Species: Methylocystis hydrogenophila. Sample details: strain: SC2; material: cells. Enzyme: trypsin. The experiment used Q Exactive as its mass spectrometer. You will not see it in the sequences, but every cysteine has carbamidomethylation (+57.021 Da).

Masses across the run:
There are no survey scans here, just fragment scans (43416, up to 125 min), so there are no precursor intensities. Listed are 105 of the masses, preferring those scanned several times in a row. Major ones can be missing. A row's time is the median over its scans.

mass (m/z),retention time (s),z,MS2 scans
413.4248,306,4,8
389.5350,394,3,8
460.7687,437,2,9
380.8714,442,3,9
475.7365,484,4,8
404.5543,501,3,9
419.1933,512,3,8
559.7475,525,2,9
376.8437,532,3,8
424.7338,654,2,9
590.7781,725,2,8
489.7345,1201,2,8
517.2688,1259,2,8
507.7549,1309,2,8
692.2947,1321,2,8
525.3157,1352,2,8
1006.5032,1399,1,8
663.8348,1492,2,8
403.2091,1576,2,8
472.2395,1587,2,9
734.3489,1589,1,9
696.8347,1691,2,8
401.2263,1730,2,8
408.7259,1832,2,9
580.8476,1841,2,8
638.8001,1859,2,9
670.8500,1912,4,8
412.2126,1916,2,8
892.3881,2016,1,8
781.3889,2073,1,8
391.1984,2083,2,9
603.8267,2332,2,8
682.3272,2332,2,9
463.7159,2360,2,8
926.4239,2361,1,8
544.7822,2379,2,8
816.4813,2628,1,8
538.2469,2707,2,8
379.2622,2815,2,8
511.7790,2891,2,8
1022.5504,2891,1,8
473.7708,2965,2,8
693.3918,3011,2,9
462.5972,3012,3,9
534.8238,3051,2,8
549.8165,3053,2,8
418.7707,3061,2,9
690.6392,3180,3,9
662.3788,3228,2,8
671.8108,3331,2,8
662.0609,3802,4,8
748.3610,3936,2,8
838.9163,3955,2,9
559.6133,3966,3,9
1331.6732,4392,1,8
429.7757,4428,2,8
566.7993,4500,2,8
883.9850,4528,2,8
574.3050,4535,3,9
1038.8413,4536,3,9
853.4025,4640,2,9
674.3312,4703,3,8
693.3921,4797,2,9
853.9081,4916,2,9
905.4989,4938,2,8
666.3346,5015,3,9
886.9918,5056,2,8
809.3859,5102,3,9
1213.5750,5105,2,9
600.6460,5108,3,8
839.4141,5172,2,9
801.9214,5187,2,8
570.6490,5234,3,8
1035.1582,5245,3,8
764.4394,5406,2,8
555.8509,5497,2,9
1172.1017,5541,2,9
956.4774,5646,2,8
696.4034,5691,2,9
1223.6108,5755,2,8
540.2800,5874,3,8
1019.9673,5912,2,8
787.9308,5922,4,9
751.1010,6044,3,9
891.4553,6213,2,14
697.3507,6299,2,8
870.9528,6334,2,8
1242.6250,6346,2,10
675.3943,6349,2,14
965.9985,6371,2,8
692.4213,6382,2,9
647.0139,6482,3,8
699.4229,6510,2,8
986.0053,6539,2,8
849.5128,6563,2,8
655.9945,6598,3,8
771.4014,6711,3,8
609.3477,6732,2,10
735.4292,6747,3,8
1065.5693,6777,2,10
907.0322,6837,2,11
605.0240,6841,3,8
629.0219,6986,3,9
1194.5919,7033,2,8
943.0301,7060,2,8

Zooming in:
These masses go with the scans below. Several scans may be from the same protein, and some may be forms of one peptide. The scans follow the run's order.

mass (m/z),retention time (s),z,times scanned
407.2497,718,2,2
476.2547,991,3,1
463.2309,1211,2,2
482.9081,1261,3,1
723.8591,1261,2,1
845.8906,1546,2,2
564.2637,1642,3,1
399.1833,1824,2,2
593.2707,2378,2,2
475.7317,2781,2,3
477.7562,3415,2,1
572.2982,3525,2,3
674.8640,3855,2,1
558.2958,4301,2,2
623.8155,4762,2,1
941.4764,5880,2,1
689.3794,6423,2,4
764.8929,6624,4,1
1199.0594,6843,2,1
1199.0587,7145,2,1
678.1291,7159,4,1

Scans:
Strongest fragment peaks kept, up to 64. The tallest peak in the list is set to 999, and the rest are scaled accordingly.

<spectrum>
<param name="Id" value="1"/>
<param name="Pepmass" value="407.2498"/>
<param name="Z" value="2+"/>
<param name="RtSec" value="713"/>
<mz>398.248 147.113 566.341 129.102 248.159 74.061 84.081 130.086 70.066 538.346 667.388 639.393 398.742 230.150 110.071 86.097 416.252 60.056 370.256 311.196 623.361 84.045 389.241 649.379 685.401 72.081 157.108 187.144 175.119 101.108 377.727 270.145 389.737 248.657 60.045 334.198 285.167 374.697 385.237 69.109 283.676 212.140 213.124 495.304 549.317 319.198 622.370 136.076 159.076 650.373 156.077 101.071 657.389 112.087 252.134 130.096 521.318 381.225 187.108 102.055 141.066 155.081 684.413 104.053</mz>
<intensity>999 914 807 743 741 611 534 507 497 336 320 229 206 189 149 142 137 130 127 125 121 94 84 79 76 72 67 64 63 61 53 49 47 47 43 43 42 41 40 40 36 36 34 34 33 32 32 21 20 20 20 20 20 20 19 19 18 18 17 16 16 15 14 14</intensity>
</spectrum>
Sequence: RGALPATK 99%
Source protein: Pyrroloquinoline-quinone synthase (pqqC, A0ABX6EKJ2, Methylocystis rosea)
Peak labels:
147.113  y1
248.159  y2
319.198  y3
416.252  y4
657.389  y7
285.167  b3
398.248  b4
495.304  b5
566.341  b6
283.676  b6 2+
667.388  b7
334.198  b7 2+
129.102  y1-H2O
130.086  y1-NH3
230.150  y2-H2O
381.225  b4-NH3
549.317  b6-NH3
649.379  b7-H2O
370.256  a4
538.346  a6
639.393  a7
398.742  precursor-NH3 2+
252.134  internal PAT-H2O
270.145  internal PAT
70.066  imm P
74.061  imm T
84.081  imm K-NH3
86.097  imm L/I
101.108  imm K
112.087  imm R-NH3

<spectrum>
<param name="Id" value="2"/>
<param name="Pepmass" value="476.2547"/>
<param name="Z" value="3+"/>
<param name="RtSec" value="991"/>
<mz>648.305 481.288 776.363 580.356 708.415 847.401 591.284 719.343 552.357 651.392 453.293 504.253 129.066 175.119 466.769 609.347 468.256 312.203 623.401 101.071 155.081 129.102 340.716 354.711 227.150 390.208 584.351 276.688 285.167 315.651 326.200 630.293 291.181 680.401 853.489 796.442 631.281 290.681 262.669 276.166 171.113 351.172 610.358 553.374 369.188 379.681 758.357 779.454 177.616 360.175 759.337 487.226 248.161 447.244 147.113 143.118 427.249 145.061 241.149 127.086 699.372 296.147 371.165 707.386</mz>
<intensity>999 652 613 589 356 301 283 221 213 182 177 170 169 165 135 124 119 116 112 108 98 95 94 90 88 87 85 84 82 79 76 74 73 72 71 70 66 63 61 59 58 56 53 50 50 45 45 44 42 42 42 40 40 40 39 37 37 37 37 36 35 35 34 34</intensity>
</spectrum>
Sequence: unidentified

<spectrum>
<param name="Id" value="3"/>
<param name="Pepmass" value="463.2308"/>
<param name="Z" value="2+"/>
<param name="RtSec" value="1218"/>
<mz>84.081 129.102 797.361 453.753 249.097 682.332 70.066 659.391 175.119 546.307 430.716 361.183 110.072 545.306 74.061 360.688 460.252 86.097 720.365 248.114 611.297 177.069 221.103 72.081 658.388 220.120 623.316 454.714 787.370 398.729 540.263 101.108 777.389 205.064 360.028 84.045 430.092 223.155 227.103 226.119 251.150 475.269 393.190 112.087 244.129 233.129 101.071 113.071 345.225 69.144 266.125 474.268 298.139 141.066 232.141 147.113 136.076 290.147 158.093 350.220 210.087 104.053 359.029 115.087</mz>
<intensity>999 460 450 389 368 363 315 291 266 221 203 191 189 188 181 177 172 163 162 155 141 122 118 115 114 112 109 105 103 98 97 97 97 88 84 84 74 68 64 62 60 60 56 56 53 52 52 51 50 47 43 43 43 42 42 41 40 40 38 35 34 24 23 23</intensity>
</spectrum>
Sequence: KDAAFMSR 99%
Source protein: Pyrroloquinoline-quinone synthase (pqqC, A0ABX6EKJ2, Methylocystis rosea)
Peak labels:
175.119  y1
393.190  y3
540.263  y4
611.297  y5
682.332  y6
797.361  y7
244.129  b2
158.093  y1-NH3
226.119  b2-H2O
227.103  b2-NH3
298.139  b3-NH3
101.108  a1
454.714  precursor-NH3 2+
84.081  imm K-NH3
104.053  imm M
112.087  imm R-NH3

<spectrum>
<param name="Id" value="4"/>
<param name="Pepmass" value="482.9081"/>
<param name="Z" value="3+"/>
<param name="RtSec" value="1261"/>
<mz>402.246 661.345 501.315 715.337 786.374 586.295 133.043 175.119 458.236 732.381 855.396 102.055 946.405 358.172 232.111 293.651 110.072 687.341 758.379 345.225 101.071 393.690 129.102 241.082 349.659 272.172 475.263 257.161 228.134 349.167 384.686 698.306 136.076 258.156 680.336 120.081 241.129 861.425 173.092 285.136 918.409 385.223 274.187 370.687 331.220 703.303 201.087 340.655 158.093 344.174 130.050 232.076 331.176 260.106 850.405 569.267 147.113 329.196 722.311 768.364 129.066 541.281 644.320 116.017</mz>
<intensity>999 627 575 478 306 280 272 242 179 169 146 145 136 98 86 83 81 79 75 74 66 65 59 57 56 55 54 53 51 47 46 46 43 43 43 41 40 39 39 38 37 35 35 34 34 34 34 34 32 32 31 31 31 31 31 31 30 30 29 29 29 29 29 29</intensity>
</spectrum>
Sequence: TRAEQEACVGAVR 99%
Source protein: Pyrroloquinoline-quinone synthase (pqqC, A0ABX6EKJ2, Methylocystis rosea)
Peak labels:
175.119  y1
274.187  y2
345.225  y3
402.246  y4
501.315  y5
661.345  y6
331.176  y6 2+
732.381  y7
861.425  y8
258.156  b2
329.196  b3
458.236  b4
586.295  b5
293.651  b5 2+
715.337  b6
358.172  b6 2+
786.374  b7
393.690  b7 2+
946.405  b8
158.093  y1-NH3
257.161  y2-NH3
385.223  y4-NH3
644.320  y6-NH3
241.129  b2-NH3
569.267  b5-NH3
285.136  b5-NH3 2+
698.306  b6-NH3
349.167  b6-H2O 2+
349.659  b6-NH3 2+
768.364  b7-H2O
384.686  b7-H2O 2+
687.341  a6
758.379  a7
918.409  a8
129.066  internal GA
173.092  internal AE-CO
201.087  internal AE
228.134  internal VGA
232.076  internal AC
232.111  internal CV-CO
260.106  internal CV
101.071  imm Q
102.055  imm E
133.043  imm C(cam)

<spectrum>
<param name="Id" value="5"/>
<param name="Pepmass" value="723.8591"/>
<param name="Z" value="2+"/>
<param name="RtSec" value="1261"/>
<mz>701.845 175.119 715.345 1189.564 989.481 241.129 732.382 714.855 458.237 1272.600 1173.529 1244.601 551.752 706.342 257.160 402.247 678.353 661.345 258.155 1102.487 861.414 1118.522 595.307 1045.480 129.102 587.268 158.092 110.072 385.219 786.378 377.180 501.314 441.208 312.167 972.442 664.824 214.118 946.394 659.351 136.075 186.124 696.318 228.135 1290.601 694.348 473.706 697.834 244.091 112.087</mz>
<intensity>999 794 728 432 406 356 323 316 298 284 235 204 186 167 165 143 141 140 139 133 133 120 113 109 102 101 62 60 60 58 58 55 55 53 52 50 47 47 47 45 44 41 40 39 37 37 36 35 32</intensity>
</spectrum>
The same neutral mass as scan 4, at another charge and at about the same time. Recurring here: scan 4's b7, b8, y1, y4, y5, y6, y7 and y8.
Sequence: TRAEQEACVGAVR 99%
Source protein: Pyrroloquinoline-quinone synthase (pqqC, A0ABX6EKJ2, Methylocystis rosea)
Peak labels:
175.119  y1
402.247  y4
501.314  y5
661.345  y6
732.382  y7
861.414  y8
989.481  y9
1118.522  y10
1189.564  y11
258.155  b2
458.237  b4
715.345  b6
786.378  b7
946.394  b8
473.706  b8 2+
1045.480  b9
1102.487  b10
551.752  b10 2+
1173.529  b11
587.268  b11 2+
1272.600  b12
158.092  y1-NH3
257.160  y2-NH3
385.219  y4-NH3
972.442  y9-NH3
664.824  y12-NH3 2+
241.129  b2-NH3
312.167  b3-NH3
441.208  b4-NH3
1244.601  a12
714.855  precursor-H2O 2+
228.135  internal VGA
112.087  imm R-NH3

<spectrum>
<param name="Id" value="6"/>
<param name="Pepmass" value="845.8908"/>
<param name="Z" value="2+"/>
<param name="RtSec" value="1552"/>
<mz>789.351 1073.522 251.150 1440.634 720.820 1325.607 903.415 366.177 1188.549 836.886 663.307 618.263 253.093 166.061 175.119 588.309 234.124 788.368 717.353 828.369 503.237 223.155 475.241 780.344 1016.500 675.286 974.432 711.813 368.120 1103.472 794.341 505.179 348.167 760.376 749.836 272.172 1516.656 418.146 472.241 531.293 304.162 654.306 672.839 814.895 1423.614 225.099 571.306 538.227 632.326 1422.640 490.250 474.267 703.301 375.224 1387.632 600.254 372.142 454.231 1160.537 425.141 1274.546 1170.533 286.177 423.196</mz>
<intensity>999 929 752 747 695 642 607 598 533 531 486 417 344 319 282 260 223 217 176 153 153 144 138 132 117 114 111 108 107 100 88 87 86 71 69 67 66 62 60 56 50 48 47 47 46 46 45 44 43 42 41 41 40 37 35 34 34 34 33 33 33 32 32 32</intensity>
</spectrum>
Sequence: IHDHDGLGEEGGGIER 99%
Source protein: Pyrroloquinoline-quinone synthase (pqqC, A0ABX6EKJ2, Methylocystis rosea)
Peak labels:
175.119  y1
304.162  y2
474.267  y4
531.293  y5
588.309  y6
717.353  y7
903.415  y9
1016.500  y10
1073.522  y11
1188.549  y12
1325.607  y13
663.307  y13 2+
1440.634  y14
720.820  y14 2+
789.351  y15 2+
251.150  b2
366.177  b3
503.237  b4
618.263  b5
675.286  b6
788.368  b7
423.196  b8 2+
974.432  b9
1103.472  b10
1274.546  b13
1387.632  b14
1516.656  b15
1170.533  y12-H2O
654.306  y13-H2O 2+
1423.614  y14-NH3
711.813  y14-H2O 2+
780.344  y15-H2O 2+
348.167  b3-H2O
600.254  b5-H2O
749.836  b15-H2O 2+
223.155  a2
475.241  a4
760.376  a7
836.886  precursor-H2O 2+
225.099  internal HD-CO
253.093  internal HD
368.120  internal DHD
425.141  internal DHDG
505.179  internal HDHD

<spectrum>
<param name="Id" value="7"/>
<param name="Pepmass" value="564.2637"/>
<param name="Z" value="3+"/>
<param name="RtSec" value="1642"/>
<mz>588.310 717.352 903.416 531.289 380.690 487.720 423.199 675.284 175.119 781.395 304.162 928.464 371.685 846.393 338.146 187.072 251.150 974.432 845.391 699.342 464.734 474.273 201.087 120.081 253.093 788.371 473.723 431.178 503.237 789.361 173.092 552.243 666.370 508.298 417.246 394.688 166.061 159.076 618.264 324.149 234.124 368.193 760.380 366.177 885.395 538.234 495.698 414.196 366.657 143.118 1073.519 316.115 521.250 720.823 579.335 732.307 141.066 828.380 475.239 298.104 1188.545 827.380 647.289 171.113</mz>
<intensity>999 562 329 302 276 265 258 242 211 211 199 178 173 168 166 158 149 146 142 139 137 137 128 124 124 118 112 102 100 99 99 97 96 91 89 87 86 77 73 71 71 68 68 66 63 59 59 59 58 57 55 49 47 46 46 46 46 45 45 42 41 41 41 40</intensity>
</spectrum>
Same neutral mass as scan 6, in a different charge state, but 2 min later. Shared peaks include scan 6's y2, y5, y6, y7, y9, y11, y12 and y14 2+.
Sequence: IHDHDGLGEEGGGIER 99%
Source protein: Pyrroloquinoline-quinone synthase (pqqC, A0ABX6EKJ2, Methylocystis rosea)
Peak labels:
175.119  y1
304.162  y2
417.246  y3
531.289  y5
588.310  y6
717.352  y7
846.393  y8
903.416  y9
1073.519  y11
1188.545  y12
720.823  y14 2+
251.150  b2
366.177  b3
503.237  b4
618.264  b5
675.284  b6
338.146  b6 2+
788.371  b7
394.688  b7 2+
845.391  b8
423.199  b8 2+
974.432  b9
487.720  b9 2+
552.243  b10 2+
699.342  y7-H2O
828.380  y8-H2O
827.380  b8-H2O
414.196  b8-H2O 2+
475.239  a4
647.289  a6
143.118  internal GL-CO
159.076  internal GE-CO
171.113  internal GL
187.072  internal GE
253.093  internal HD
298.104  internal GEE-H2O
316.115  internal GEE

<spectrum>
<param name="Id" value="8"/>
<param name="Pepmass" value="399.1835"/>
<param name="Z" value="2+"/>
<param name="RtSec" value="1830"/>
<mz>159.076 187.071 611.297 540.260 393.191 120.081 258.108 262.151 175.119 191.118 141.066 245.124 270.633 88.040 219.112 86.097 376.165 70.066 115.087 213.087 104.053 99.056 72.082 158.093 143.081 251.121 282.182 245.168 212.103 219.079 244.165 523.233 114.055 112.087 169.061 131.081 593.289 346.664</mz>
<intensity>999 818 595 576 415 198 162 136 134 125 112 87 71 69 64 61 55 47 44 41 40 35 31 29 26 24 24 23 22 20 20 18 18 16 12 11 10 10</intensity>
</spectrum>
Compared with scan 3, this peptide measures about 128.09 Da lighter. Recurring here: scan 3's y1, y3, y4 and y5.
Sequence: DAAFMSR 99%
Source protein: Pyrroloquinoline-quinone synthase (pqqC, A0ABX6EKJ2, Methylocystis rosea)
Peak labels:
175.119  y1
262.151  y2
393.191  y3
540.260  y4
270.633  y4 2+
611.297  y5
187.071  b2
258.108  b3
158.093  y1-NH3
245.124  y2-NH3
376.165  y3-NH3
523.233  y4-NH3
593.289  y5-H2O
169.061  b2-H2O
88.040  a1
159.076  a2
115.087  internal AA-CO
143.081  internal AA
191.118  internal AF-CO
219.079  internal MS
219.112  internal AF
104.053  imm M
112.087  imm R-NH3
120.081  imm F

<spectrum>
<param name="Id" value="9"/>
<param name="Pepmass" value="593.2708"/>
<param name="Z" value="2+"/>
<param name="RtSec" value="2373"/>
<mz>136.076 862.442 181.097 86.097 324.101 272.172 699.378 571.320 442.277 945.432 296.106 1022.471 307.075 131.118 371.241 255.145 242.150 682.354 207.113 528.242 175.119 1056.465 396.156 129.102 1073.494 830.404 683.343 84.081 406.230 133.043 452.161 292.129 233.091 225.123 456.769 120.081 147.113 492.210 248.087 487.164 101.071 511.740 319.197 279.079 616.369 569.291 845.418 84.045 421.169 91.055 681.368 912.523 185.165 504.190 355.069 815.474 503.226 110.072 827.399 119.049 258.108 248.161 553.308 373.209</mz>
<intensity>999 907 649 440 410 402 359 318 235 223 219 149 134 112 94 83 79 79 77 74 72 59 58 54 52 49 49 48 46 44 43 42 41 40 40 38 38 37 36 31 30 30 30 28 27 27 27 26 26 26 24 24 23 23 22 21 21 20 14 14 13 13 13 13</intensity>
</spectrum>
Sequence: YCYQEAVPR 99%
Source protein: Pyrroloquinoline-quinone synthase (pqqC, A0ABX6EKJ2, Methylocystis rosea)
Peak labels:
175.119  y1
272.172  y2
371.241  y3
442.277  y4
571.320  y5
699.378  y6
862.442  y7
1022.471  y8
511.740  y8 2+
324.101  b2
487.164  b3
255.145  y2-NH3
553.308  y5-H2O
681.368  y6-H2O
682.354  y6-NH3
845.418  y7-NH3
503.226  y8-NH3 2+
296.106  a2
258.108  internal QE
292.129  internal YQ
421.169  internal YQE
452.161  internal CYQ
492.210  internal YQEA
84.045  imm E-H2O
101.071  imm Q
133.043  imm C(cam)
136.076  imm Y

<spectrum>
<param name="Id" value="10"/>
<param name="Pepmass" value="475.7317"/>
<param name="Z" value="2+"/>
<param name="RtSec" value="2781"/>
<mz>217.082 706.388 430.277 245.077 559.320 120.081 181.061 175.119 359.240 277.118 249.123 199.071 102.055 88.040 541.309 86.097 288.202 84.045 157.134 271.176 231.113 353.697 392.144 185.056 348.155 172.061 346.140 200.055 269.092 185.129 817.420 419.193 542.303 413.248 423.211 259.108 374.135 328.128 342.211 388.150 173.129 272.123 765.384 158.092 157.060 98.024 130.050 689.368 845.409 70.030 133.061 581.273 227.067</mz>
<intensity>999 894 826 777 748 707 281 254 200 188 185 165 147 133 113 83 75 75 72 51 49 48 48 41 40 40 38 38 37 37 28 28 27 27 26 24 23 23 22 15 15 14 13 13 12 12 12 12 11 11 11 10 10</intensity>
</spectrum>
Sequence: DEFEAAIR 99%
Source protein: Pyrroloquinoline-quinone synthase (pqqC, A0ABX6EKJ2, Methylocystis rosea)
Peak labels:
175.119  y1
288.202  y2
359.240  y3
430.277  y4
559.320  y5
706.388  y6
353.697  y6 2+
245.077  b2
392.144  b3
158.092  y1-NH3
271.176  y2-NH3
342.211  y3-NH3
413.248  y4-NH3
541.309  y5-H2O
689.368  y6-NH3
817.420  y7-H2O
227.067  b2-H2O
374.135  b3-H2O
88.040  a1
217.082  a2
157.134  internal AI-CO
185.129  internal AI
249.123  internal EF-CO
259.108  internal EF-H2O
272.123  internal EAA
277.118  internal EF
348.155  internal FEA
419.193  internal FEAA
84.045  imm E-H2O
86.097  imm L/I
102.055  imm E
120.081  imm F

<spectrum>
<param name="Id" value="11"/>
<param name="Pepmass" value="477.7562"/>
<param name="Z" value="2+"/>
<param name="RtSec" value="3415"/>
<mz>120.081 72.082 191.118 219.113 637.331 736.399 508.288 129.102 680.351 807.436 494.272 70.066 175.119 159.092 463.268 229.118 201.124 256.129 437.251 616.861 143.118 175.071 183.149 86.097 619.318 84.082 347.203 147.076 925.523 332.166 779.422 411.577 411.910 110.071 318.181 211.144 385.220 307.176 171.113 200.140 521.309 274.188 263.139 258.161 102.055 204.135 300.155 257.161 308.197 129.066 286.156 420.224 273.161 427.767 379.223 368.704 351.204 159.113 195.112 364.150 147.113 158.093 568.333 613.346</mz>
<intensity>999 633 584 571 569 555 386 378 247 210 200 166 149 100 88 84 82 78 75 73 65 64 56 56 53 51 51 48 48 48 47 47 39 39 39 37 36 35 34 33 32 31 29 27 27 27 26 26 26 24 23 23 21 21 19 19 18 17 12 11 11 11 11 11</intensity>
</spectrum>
Sequence: FAVEAYVR 99%
Source protein: Pyrroloquinoline-quinone synthase (pqqC, A0ABX6EKJ2, Methylocystis rosea)
Peak labels:
175.119  y1
274.188  y2
437.251  y3
508.288  y4
637.331  y5
736.399  y6
368.704  y6 2+
807.436  y7
219.113  b2
318.181  b3
158.093  y1-NH3
257.161  y2-NH3
420.224  y3-NH3
619.318  y5-H2O
191.118  a2
143.118  internal AV-CO
171.113  internal AV
201.124  internal VE-CO
229.118  internal VE
263.139  internal YV
300.155  internal AVE
364.150  internal EAY
72.082  imm V
102.055  imm E
120.081  imm F

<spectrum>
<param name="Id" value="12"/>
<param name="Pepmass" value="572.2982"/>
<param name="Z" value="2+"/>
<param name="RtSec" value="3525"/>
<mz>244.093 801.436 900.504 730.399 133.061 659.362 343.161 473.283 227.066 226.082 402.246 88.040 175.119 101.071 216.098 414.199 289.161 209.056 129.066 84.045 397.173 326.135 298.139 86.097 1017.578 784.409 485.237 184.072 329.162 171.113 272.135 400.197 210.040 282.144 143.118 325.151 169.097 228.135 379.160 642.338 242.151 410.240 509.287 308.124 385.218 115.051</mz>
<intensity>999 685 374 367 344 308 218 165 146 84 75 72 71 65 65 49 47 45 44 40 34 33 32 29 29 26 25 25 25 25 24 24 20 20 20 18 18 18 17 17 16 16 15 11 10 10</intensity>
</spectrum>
Sequence: DQVAAWALNR 99%
Source protein: Pyrroloquinoline-quinone synthase (pqqC, A0ABX6EKJ2, Methylocystis rosea)
Peak labels:
175.119  y1
289.161  y2
402.246  y3
473.283  y4
659.362  y5
730.399  y6
801.436  y7
900.504  y8
244.093  b2
343.161  b3
414.199  b4
485.237  b5
272.135  y2-NH3
385.218  y3-NH3
642.338  y5-NH3
784.409  y7-NH3
226.082  b2-H2O
227.066  b2-NH3
325.151  b3-H2O
326.135  b3-NH3
397.173  b4-NH3
88.040  a1
216.098  a2
143.118  internal VA-CO
171.113  internal VA
228.135  internal QV
242.151  internal VAA
329.162  internal AAW
400.197  internal AAWA
84.045  imm Q-NH3
86.097  imm L/I
101.071  imm Q

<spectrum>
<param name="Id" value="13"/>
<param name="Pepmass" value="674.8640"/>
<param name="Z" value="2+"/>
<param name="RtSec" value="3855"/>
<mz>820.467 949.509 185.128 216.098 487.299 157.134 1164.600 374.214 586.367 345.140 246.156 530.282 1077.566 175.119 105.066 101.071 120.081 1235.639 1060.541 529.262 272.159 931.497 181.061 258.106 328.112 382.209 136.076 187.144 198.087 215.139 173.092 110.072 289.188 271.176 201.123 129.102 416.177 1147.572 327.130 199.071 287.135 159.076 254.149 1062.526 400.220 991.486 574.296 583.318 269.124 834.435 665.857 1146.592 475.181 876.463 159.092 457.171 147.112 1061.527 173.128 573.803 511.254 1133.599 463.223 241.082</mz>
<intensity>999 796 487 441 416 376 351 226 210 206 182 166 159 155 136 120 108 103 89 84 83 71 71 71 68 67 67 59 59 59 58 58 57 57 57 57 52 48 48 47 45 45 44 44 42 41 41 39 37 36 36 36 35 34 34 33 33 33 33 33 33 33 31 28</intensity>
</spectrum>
Sequence: LASQEFSVLQAR 99%
Source protein: RND transporter (LMG27198_13500, A0A9W6GSY3, Methylocystis echinoides)
Peak labels:
175.119  y1
246.156  y2
374.214  y3
487.299  y4
586.367  y5
820.467  y7
949.509  y8
1077.566  y9
1164.600  y10
1235.639  y11
185.128  b2
272.159  b3
400.220  b4
529.262  b5
931.497  y8-H2O
1060.541  y9-NH3
530.282  y9-H2O 2+
1146.592  y10-H2O
1147.572  y10-NH3
573.803  y10-H2O 2+
574.296  y10-NH3 2+
254.149  b3-H2O
382.209  b4-H2O
511.254  b5-H2O
157.134  a2
665.857  precursor-H2O 2+
159.076  internal AS
198.087  internal SQ-H2O
216.098  internal SQ
258.106  internal QE
269.124  internal ASQ-H2O
287.135  internal ASQ
327.130  internal SQE-H2O
345.140  internal SQE
416.177  internal ASQE
101.071  imm Q
120.081  imm F

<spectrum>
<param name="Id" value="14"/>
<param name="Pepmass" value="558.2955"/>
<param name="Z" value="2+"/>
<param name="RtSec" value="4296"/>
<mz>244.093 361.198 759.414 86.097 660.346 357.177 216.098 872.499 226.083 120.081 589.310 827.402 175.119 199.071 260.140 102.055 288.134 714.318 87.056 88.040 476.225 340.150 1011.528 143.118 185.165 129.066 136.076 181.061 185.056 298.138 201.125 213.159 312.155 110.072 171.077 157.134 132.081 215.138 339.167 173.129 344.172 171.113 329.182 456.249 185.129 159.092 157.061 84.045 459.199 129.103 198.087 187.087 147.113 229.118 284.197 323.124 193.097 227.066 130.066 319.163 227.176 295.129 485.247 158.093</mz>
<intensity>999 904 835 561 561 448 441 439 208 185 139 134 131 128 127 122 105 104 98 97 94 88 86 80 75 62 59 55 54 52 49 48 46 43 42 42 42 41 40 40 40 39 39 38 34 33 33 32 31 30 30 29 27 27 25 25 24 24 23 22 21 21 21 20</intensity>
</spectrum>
Sequence: NEIVAIDWR 99%
Source protein: Pyrroloquinoline-quinone synthase (pqqC, A0ABX6EKJ2, Methylocystis rosea)
Peak labels:
175.119  y1
361.198  y2
476.225  y3
589.310  y4
660.346  y5
759.414  y6
872.499  y7
244.093  b2
357.177  b3
456.249  b4
158.093  y1-NH3
344.172  y2-NH3
459.199  y3-NH3
226.083  b2-H2O
227.066  b2-NH3
339.167  b3-H2O
340.150  b3-NH3
87.056  a1
216.098  a2
329.182  a3
143.118  internal VA-CO
157.134  internal AI-CO
171.113  internal VA
185.129  internal AI
185.165  internal IV-CO
201.125  internal ID-CO
213.159  internal IV
229.118  internal ID
284.197  internal IVA
84.045  imm E-H2O
86.097  imm L/I
88.040  imm D
102.055  imm E
159.092  imm W

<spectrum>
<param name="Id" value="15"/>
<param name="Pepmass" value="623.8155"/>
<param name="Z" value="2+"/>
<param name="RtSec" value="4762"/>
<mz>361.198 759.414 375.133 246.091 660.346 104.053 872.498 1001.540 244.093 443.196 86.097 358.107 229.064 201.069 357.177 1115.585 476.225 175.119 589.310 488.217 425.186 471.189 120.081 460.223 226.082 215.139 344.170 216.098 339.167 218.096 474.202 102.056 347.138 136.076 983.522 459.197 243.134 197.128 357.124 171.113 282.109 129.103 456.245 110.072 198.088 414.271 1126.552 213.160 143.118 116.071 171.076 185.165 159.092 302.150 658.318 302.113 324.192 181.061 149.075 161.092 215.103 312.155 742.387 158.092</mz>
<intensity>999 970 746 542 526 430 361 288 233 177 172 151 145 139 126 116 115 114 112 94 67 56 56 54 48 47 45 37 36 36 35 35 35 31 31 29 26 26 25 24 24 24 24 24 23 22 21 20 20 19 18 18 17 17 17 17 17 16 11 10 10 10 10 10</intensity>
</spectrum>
Compared with scan 14, the neutral mass is about 131.04 Da heavier. Recurring here: that scan's y1, y2, y3, y4, y5, y6 and y7. Shifted by that mass: scan 14's b2 to 375.133 (b3 here), b3 to 488.217 (b4 here).
Sequence: MNEIVAIDWR 99%
Source protein: Pyrroloquinoline-quinone synthase (pqqC, A0ABX6EKJ2, Methylocystis rosea)
Peak labels:
175.119  y1
361.198  y2
476.225  y3
589.310  y4
660.346  y5
759.414  y6
872.498  y7
1001.540  y8
1115.585  y9
246.091  b2
375.133  b3
488.217  b4
658.318  b6
158.092  y1-NH3
344.170  y2-NH3
459.197  y3-NH3
742.387  y6-NH3
983.522  y8-H2O
229.064  b2-NH3
357.124  b3-H2O
358.107  b3-NH3
471.189  b4-NH3
218.096  a2
347.138  a3
460.223  a4
143.118  internal VA-CO
171.113  internal VA
185.165  internal IV-CO
213.160  internal IV
215.139  internal EI-CO
216.098  internal NE-CO
226.082  internal NE-H2O
243.134  internal EI
244.093  internal NE
302.113  internal DW
339.167  internal NEI-H2O
357.177  internal NEI
456.245  internal NEIV
86.097  imm L/I
102.056  imm E
104.053  imm M
159.092  imm W

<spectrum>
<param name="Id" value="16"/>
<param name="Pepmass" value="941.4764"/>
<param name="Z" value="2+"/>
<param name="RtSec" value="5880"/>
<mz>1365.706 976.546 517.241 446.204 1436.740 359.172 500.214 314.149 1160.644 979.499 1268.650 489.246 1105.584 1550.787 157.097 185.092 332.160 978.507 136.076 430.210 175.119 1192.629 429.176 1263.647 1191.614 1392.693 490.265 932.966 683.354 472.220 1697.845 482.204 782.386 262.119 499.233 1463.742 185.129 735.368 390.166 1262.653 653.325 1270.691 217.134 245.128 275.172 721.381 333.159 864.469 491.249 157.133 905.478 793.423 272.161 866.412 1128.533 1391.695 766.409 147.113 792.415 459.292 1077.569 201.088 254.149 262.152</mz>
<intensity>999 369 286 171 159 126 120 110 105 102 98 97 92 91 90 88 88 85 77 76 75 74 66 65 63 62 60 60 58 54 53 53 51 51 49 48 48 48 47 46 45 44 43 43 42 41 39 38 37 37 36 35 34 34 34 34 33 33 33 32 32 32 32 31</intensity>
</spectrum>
Sequence: SPFNAPYEPLLYEVSR 90%
Source protein: Adenosylmethionine-8-amino-7-oxononanoate aminotransferase (bioA, A0ABX6EHK8, Methylocystis rosea)
Peak labels:
175.119  y1
262.152  y2
490.265  y4
653.325  y5
766.409  y6
976.546  y8
1105.584  y9
1268.650  y10
1365.706  y11
683.354  y11 2+
1436.740  y12
1550.787  y13
1697.845  y14
185.092  b2
332.160  b3
446.204  b4
517.241  b5
1392.693  b12
245.128  y2-NH3
314.149  b3-H2O
429.176  b4-NH3
499.233  b5-H2O
500.214  b5-NH3
157.097  a2
489.246  a5
932.966  precursor-NH3 2+
262.119  internal FN
359.172  internal PFN
390.166  internal PYE
430.210  internal PFNA
136.076  imm Y

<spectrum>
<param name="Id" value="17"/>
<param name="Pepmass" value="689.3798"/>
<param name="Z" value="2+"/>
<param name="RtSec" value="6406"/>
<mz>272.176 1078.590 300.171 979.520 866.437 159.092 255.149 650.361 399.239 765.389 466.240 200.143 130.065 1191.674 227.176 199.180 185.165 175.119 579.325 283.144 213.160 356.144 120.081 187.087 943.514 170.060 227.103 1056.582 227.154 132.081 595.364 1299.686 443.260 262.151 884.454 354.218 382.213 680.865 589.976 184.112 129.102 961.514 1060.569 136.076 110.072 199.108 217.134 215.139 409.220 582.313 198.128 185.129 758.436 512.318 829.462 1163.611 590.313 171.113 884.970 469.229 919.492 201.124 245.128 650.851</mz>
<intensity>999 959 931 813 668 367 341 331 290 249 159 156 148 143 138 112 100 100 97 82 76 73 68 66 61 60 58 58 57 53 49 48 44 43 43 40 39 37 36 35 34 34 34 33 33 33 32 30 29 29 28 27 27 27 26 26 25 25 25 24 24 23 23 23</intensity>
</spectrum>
Sequence: WLVLTDALGFSR 99%
Source protein: Pyrroloquinoline-quinone synthase (pqqC, A0ABX6EKJ2, Methylocystis rosea)
Peak labels:
175.119  y1
262.151  y2
409.220  y3
466.240  y4
579.325  y5
650.361  y6
765.389  y7
866.437  y8
979.520  y9
1078.590  y10
1191.674  y11
300.171  b2
399.239  b3
512.318  b4
961.514  y9-H2O
1060.569  y10-H2O
595.364  b5-H2O
272.176  a2
680.865  precursor-NH3 2+
171.113  internal LG
185.129  internal AL
185.165  internal LV-CO
213.160  internal LV
215.139  internal LT
120.081  imm F
159.092  imm W

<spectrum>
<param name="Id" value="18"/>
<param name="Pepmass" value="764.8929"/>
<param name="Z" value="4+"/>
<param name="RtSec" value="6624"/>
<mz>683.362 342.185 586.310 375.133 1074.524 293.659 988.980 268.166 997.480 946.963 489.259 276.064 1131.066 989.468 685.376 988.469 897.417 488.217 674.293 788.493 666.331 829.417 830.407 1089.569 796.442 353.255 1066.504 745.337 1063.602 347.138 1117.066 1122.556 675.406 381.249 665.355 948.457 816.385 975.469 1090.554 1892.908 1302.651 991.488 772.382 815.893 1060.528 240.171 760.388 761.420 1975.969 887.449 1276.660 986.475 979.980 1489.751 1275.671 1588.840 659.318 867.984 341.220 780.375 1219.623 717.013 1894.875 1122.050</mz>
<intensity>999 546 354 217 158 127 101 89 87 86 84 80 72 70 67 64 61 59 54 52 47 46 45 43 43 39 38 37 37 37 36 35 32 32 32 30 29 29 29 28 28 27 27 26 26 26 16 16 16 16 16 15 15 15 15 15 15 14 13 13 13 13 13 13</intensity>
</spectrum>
Sequence: CDVLWAQLDALHHAYVTPGLIPPGAWR 99%
Source protein: Pyrroloquinoline-quinone synthase (pqqC, A0ABX6EKJ2, Methylocystis rosea)
Peak labels:
489.259  y4
586.310  y5
293.659  y5 2+
683.362  y6
342.185  y6 2+
796.442  y7
1063.602  y10
276.064  b2
375.133  b3
488.217  b4
674.293  b5
745.337  b6
986.475  b8
780.375  b13 2+
815.893  b14 2+
897.417  b15 2+
1892.908  b16
946.963  b16 2+
997.480  b17 2+
1074.524  b19 2+
1131.066  b20 2+
666.331  y6-NH3
1276.660  y23-NH3 2+
1975.969  b17-H2O
988.469  b17-H2O 2+
988.980  b17-NH3 2+
1122.050  b20-H2O 2+
1122.556  b20-NH3 2+
347.138  a3
760.388  precursor-H2O 4+
268.166  internal PGL
381.249  internal PGLI

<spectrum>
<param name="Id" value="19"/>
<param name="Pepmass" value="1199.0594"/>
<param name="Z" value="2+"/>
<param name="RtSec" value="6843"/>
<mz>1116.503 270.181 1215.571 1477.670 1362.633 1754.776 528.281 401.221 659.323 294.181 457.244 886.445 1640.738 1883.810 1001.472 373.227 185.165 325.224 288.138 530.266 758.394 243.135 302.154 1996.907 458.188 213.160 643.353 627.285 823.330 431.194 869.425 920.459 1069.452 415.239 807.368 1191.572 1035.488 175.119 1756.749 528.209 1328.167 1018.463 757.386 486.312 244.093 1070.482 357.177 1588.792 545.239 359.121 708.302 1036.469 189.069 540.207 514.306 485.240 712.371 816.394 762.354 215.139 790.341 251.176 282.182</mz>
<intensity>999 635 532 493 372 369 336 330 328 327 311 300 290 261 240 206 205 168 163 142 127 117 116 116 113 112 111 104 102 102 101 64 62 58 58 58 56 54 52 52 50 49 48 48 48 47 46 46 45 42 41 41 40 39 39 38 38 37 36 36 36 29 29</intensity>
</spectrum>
Sequence: IVGMLENYDFVDDQVMAYFK 99%
Source protein: a variant or close relative of Pyrroloquinoline-quinone synthase (pqqC, A0ABX6EKJ2, Methylocystis rosea)
Peak labels:
294.181  y2
457.244  y3
528.281  y4
659.323  y5
758.394  y6
886.445  y7
1001.472  y8
1116.503  y9
1215.571  y10
1362.633  y11
1477.670  y12
1640.738  y13
1754.776  y14
1883.810  y15
1996.907  y16
213.160  b2
270.181  b3
401.221  b4
514.306  b5
643.353  b6
757.386  b7
920.459  b8
1035.488  b9
869.425  y7-NH3
1018.463  b9-NH3
185.165  a2
373.227  a4
486.312  a5
189.069  internal GM
215.139  internal LE-CO
243.135  internal LE
244.093  internal EN
288.138  internal VGM
302.154  internal GML
357.177  internal LEN
359.121  internal DDQ
431.194  internal GMLE
458.188  internal VDDQ
540.207  internal NYDF

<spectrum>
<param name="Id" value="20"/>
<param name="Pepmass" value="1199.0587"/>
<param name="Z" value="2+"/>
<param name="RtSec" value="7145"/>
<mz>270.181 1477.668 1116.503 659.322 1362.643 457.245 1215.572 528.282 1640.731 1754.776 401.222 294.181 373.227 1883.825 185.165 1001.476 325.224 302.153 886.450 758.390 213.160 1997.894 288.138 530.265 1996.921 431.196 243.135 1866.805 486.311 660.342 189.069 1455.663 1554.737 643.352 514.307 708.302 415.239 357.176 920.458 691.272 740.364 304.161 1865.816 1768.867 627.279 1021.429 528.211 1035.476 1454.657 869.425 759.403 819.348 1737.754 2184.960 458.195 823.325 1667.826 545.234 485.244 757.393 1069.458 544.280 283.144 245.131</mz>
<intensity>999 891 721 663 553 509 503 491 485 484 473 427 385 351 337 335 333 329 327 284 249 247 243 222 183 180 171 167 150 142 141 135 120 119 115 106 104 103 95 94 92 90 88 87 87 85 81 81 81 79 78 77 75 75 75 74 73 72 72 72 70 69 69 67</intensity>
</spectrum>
Same precursor as scan 19, but 5 min later. Recurring here: scan 19's y8, y9, y10, y11, y12, y13, y14 and y15.
Sequence: IVGMLENYDFVDDQVMAYFK 99%
Source protein: a variant or close relative of Pyrroloquinoline-quinone synthase (pqqC, A0ABX6EKJ2, Methylocystis rosea)
Peak labels:
294.181  y2
457.245  y3
528.282  y4
659.322  y5
758.390  y6
886.450  y7
1001.476  y8
1116.503  y9
1215.572  y10
1362.643  y11
1477.668  y12
1640.731  y13
1754.776  y14
1883.825  y15
2184.960  y18
213.160  b2
270.181  b3
401.222  b4
514.307  b5
643.352  b6
757.393  b7
920.458  b8
1035.476  b9
869.425  y7-NH3
1737.754  y14-NH3
1865.816  y15-H2O
1866.805  y15-NH3
740.364  b7-NH3
185.165  a2
373.227  a4
486.311  a5
189.069  internal GM
243.135  internal LE
245.131  internal ML
288.138  internal VGM
302.153  internal GML
357.176  internal LEN
431.196  internal GMLE

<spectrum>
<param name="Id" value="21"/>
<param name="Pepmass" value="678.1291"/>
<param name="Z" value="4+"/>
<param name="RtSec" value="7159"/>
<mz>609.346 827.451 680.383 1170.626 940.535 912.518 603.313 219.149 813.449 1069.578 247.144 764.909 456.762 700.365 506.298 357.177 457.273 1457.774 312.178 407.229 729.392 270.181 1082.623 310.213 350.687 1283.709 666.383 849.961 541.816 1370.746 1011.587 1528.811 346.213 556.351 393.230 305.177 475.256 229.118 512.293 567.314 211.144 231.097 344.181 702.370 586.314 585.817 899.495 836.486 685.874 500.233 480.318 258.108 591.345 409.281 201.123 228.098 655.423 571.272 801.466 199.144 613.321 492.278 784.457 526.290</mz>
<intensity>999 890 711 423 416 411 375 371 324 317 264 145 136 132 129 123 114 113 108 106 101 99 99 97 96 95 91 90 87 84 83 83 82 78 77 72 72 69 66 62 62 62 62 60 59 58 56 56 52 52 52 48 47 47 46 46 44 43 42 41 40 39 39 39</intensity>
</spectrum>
Sequence: FVVEQPLVVAVASSLTELFAPSIHR 99%
Source protein: Pyrroloquinoline-quinone synthase (pqqC, A0ABX6EKJ2, Methylocystis rosea)
Peak labels:
312.178  y2
512.293  y4
609.346  y5
305.177  y5 2+
680.383  y6
827.451  y7
940.535  y8
1069.578  y9
1170.626  y10
585.817  y10 2+
1283.709  y11
1370.746  y12
685.874  y12 2+
1457.774  y13
729.392  y13 2+
1528.811  y14
764.909  y14 2+
849.961  y16 2+
899.495  y17 2+
247.144  b2
346.213  b3
475.256  b4
603.313  b5
700.365  b6
813.449  b7
912.518  b8
1011.587  b9
1082.623  b10
526.290  y9-H2O 2+
219.149  a2
199.144  internal VV
201.123  internal SL
211.144  internal PL
229.118  internal VE
231.097  internal TE
258.108  internal EQ
270.181  internal VVA
310.213  internal PLV
344.181  internal LTE
357.177  internal VEQ
409.281  internal PLVV
480.318  internal PLVVA
586.314  y10 2+ 13C

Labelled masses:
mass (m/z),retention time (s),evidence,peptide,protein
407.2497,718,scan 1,RGALPATK,pqqC
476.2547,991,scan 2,unknown,-
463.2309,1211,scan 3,KDAAFMSR,pqqC
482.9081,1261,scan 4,TRAEQEACVGAVR,pqqC
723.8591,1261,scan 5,TRAEQEACVGAVR,pqqC
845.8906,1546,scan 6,IHDHDGLGEEGGGIER,pqqC
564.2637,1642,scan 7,IHDHDGLGEEGGGIER,pqqC
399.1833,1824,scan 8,DAAFMSR,pqqC
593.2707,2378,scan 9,YCYQEAVPR,pqqC
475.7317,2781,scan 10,DEFEAAIR,pqqC
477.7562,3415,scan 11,FAVEAYVR,pqqC
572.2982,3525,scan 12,DQVAAWALNR,pqqC
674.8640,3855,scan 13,LASQEFSVLQAR,RND transporter (A0A9W6GSY3)
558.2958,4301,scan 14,NEIVAIDWR,pqqC
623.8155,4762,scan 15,MNEIVAIDWR,pqqC
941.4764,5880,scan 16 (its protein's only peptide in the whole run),SPFNAPYEPLLYEVSR,bioA (rests on one peptide)
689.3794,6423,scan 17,WLVLTDALGFSR,pqqC
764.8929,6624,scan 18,CDVLWAQLDALHHAYVTPGLIPPGAWR,pqqC
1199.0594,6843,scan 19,IVGMLENYDFVDDQVMAYFK,a variant or close relative of pqqC
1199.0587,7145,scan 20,IVGMLENYDFVDDQVMAYFK,a variant or close relative of pqqC
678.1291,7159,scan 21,FVVEQPLVVAVASSLTELFAPSIHR,pqqC

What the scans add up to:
- Scans 1, 3, 4, 5, 6, 7, 8, 9, 10, 11, 12, 14, 15, 17, 18, 19, 20 and 21: 15 peptides of Pyrroloquinoline-quinone synthase (pqqC, A0ABX6EKJ2, Methylocystis rosea) or of its close relatives.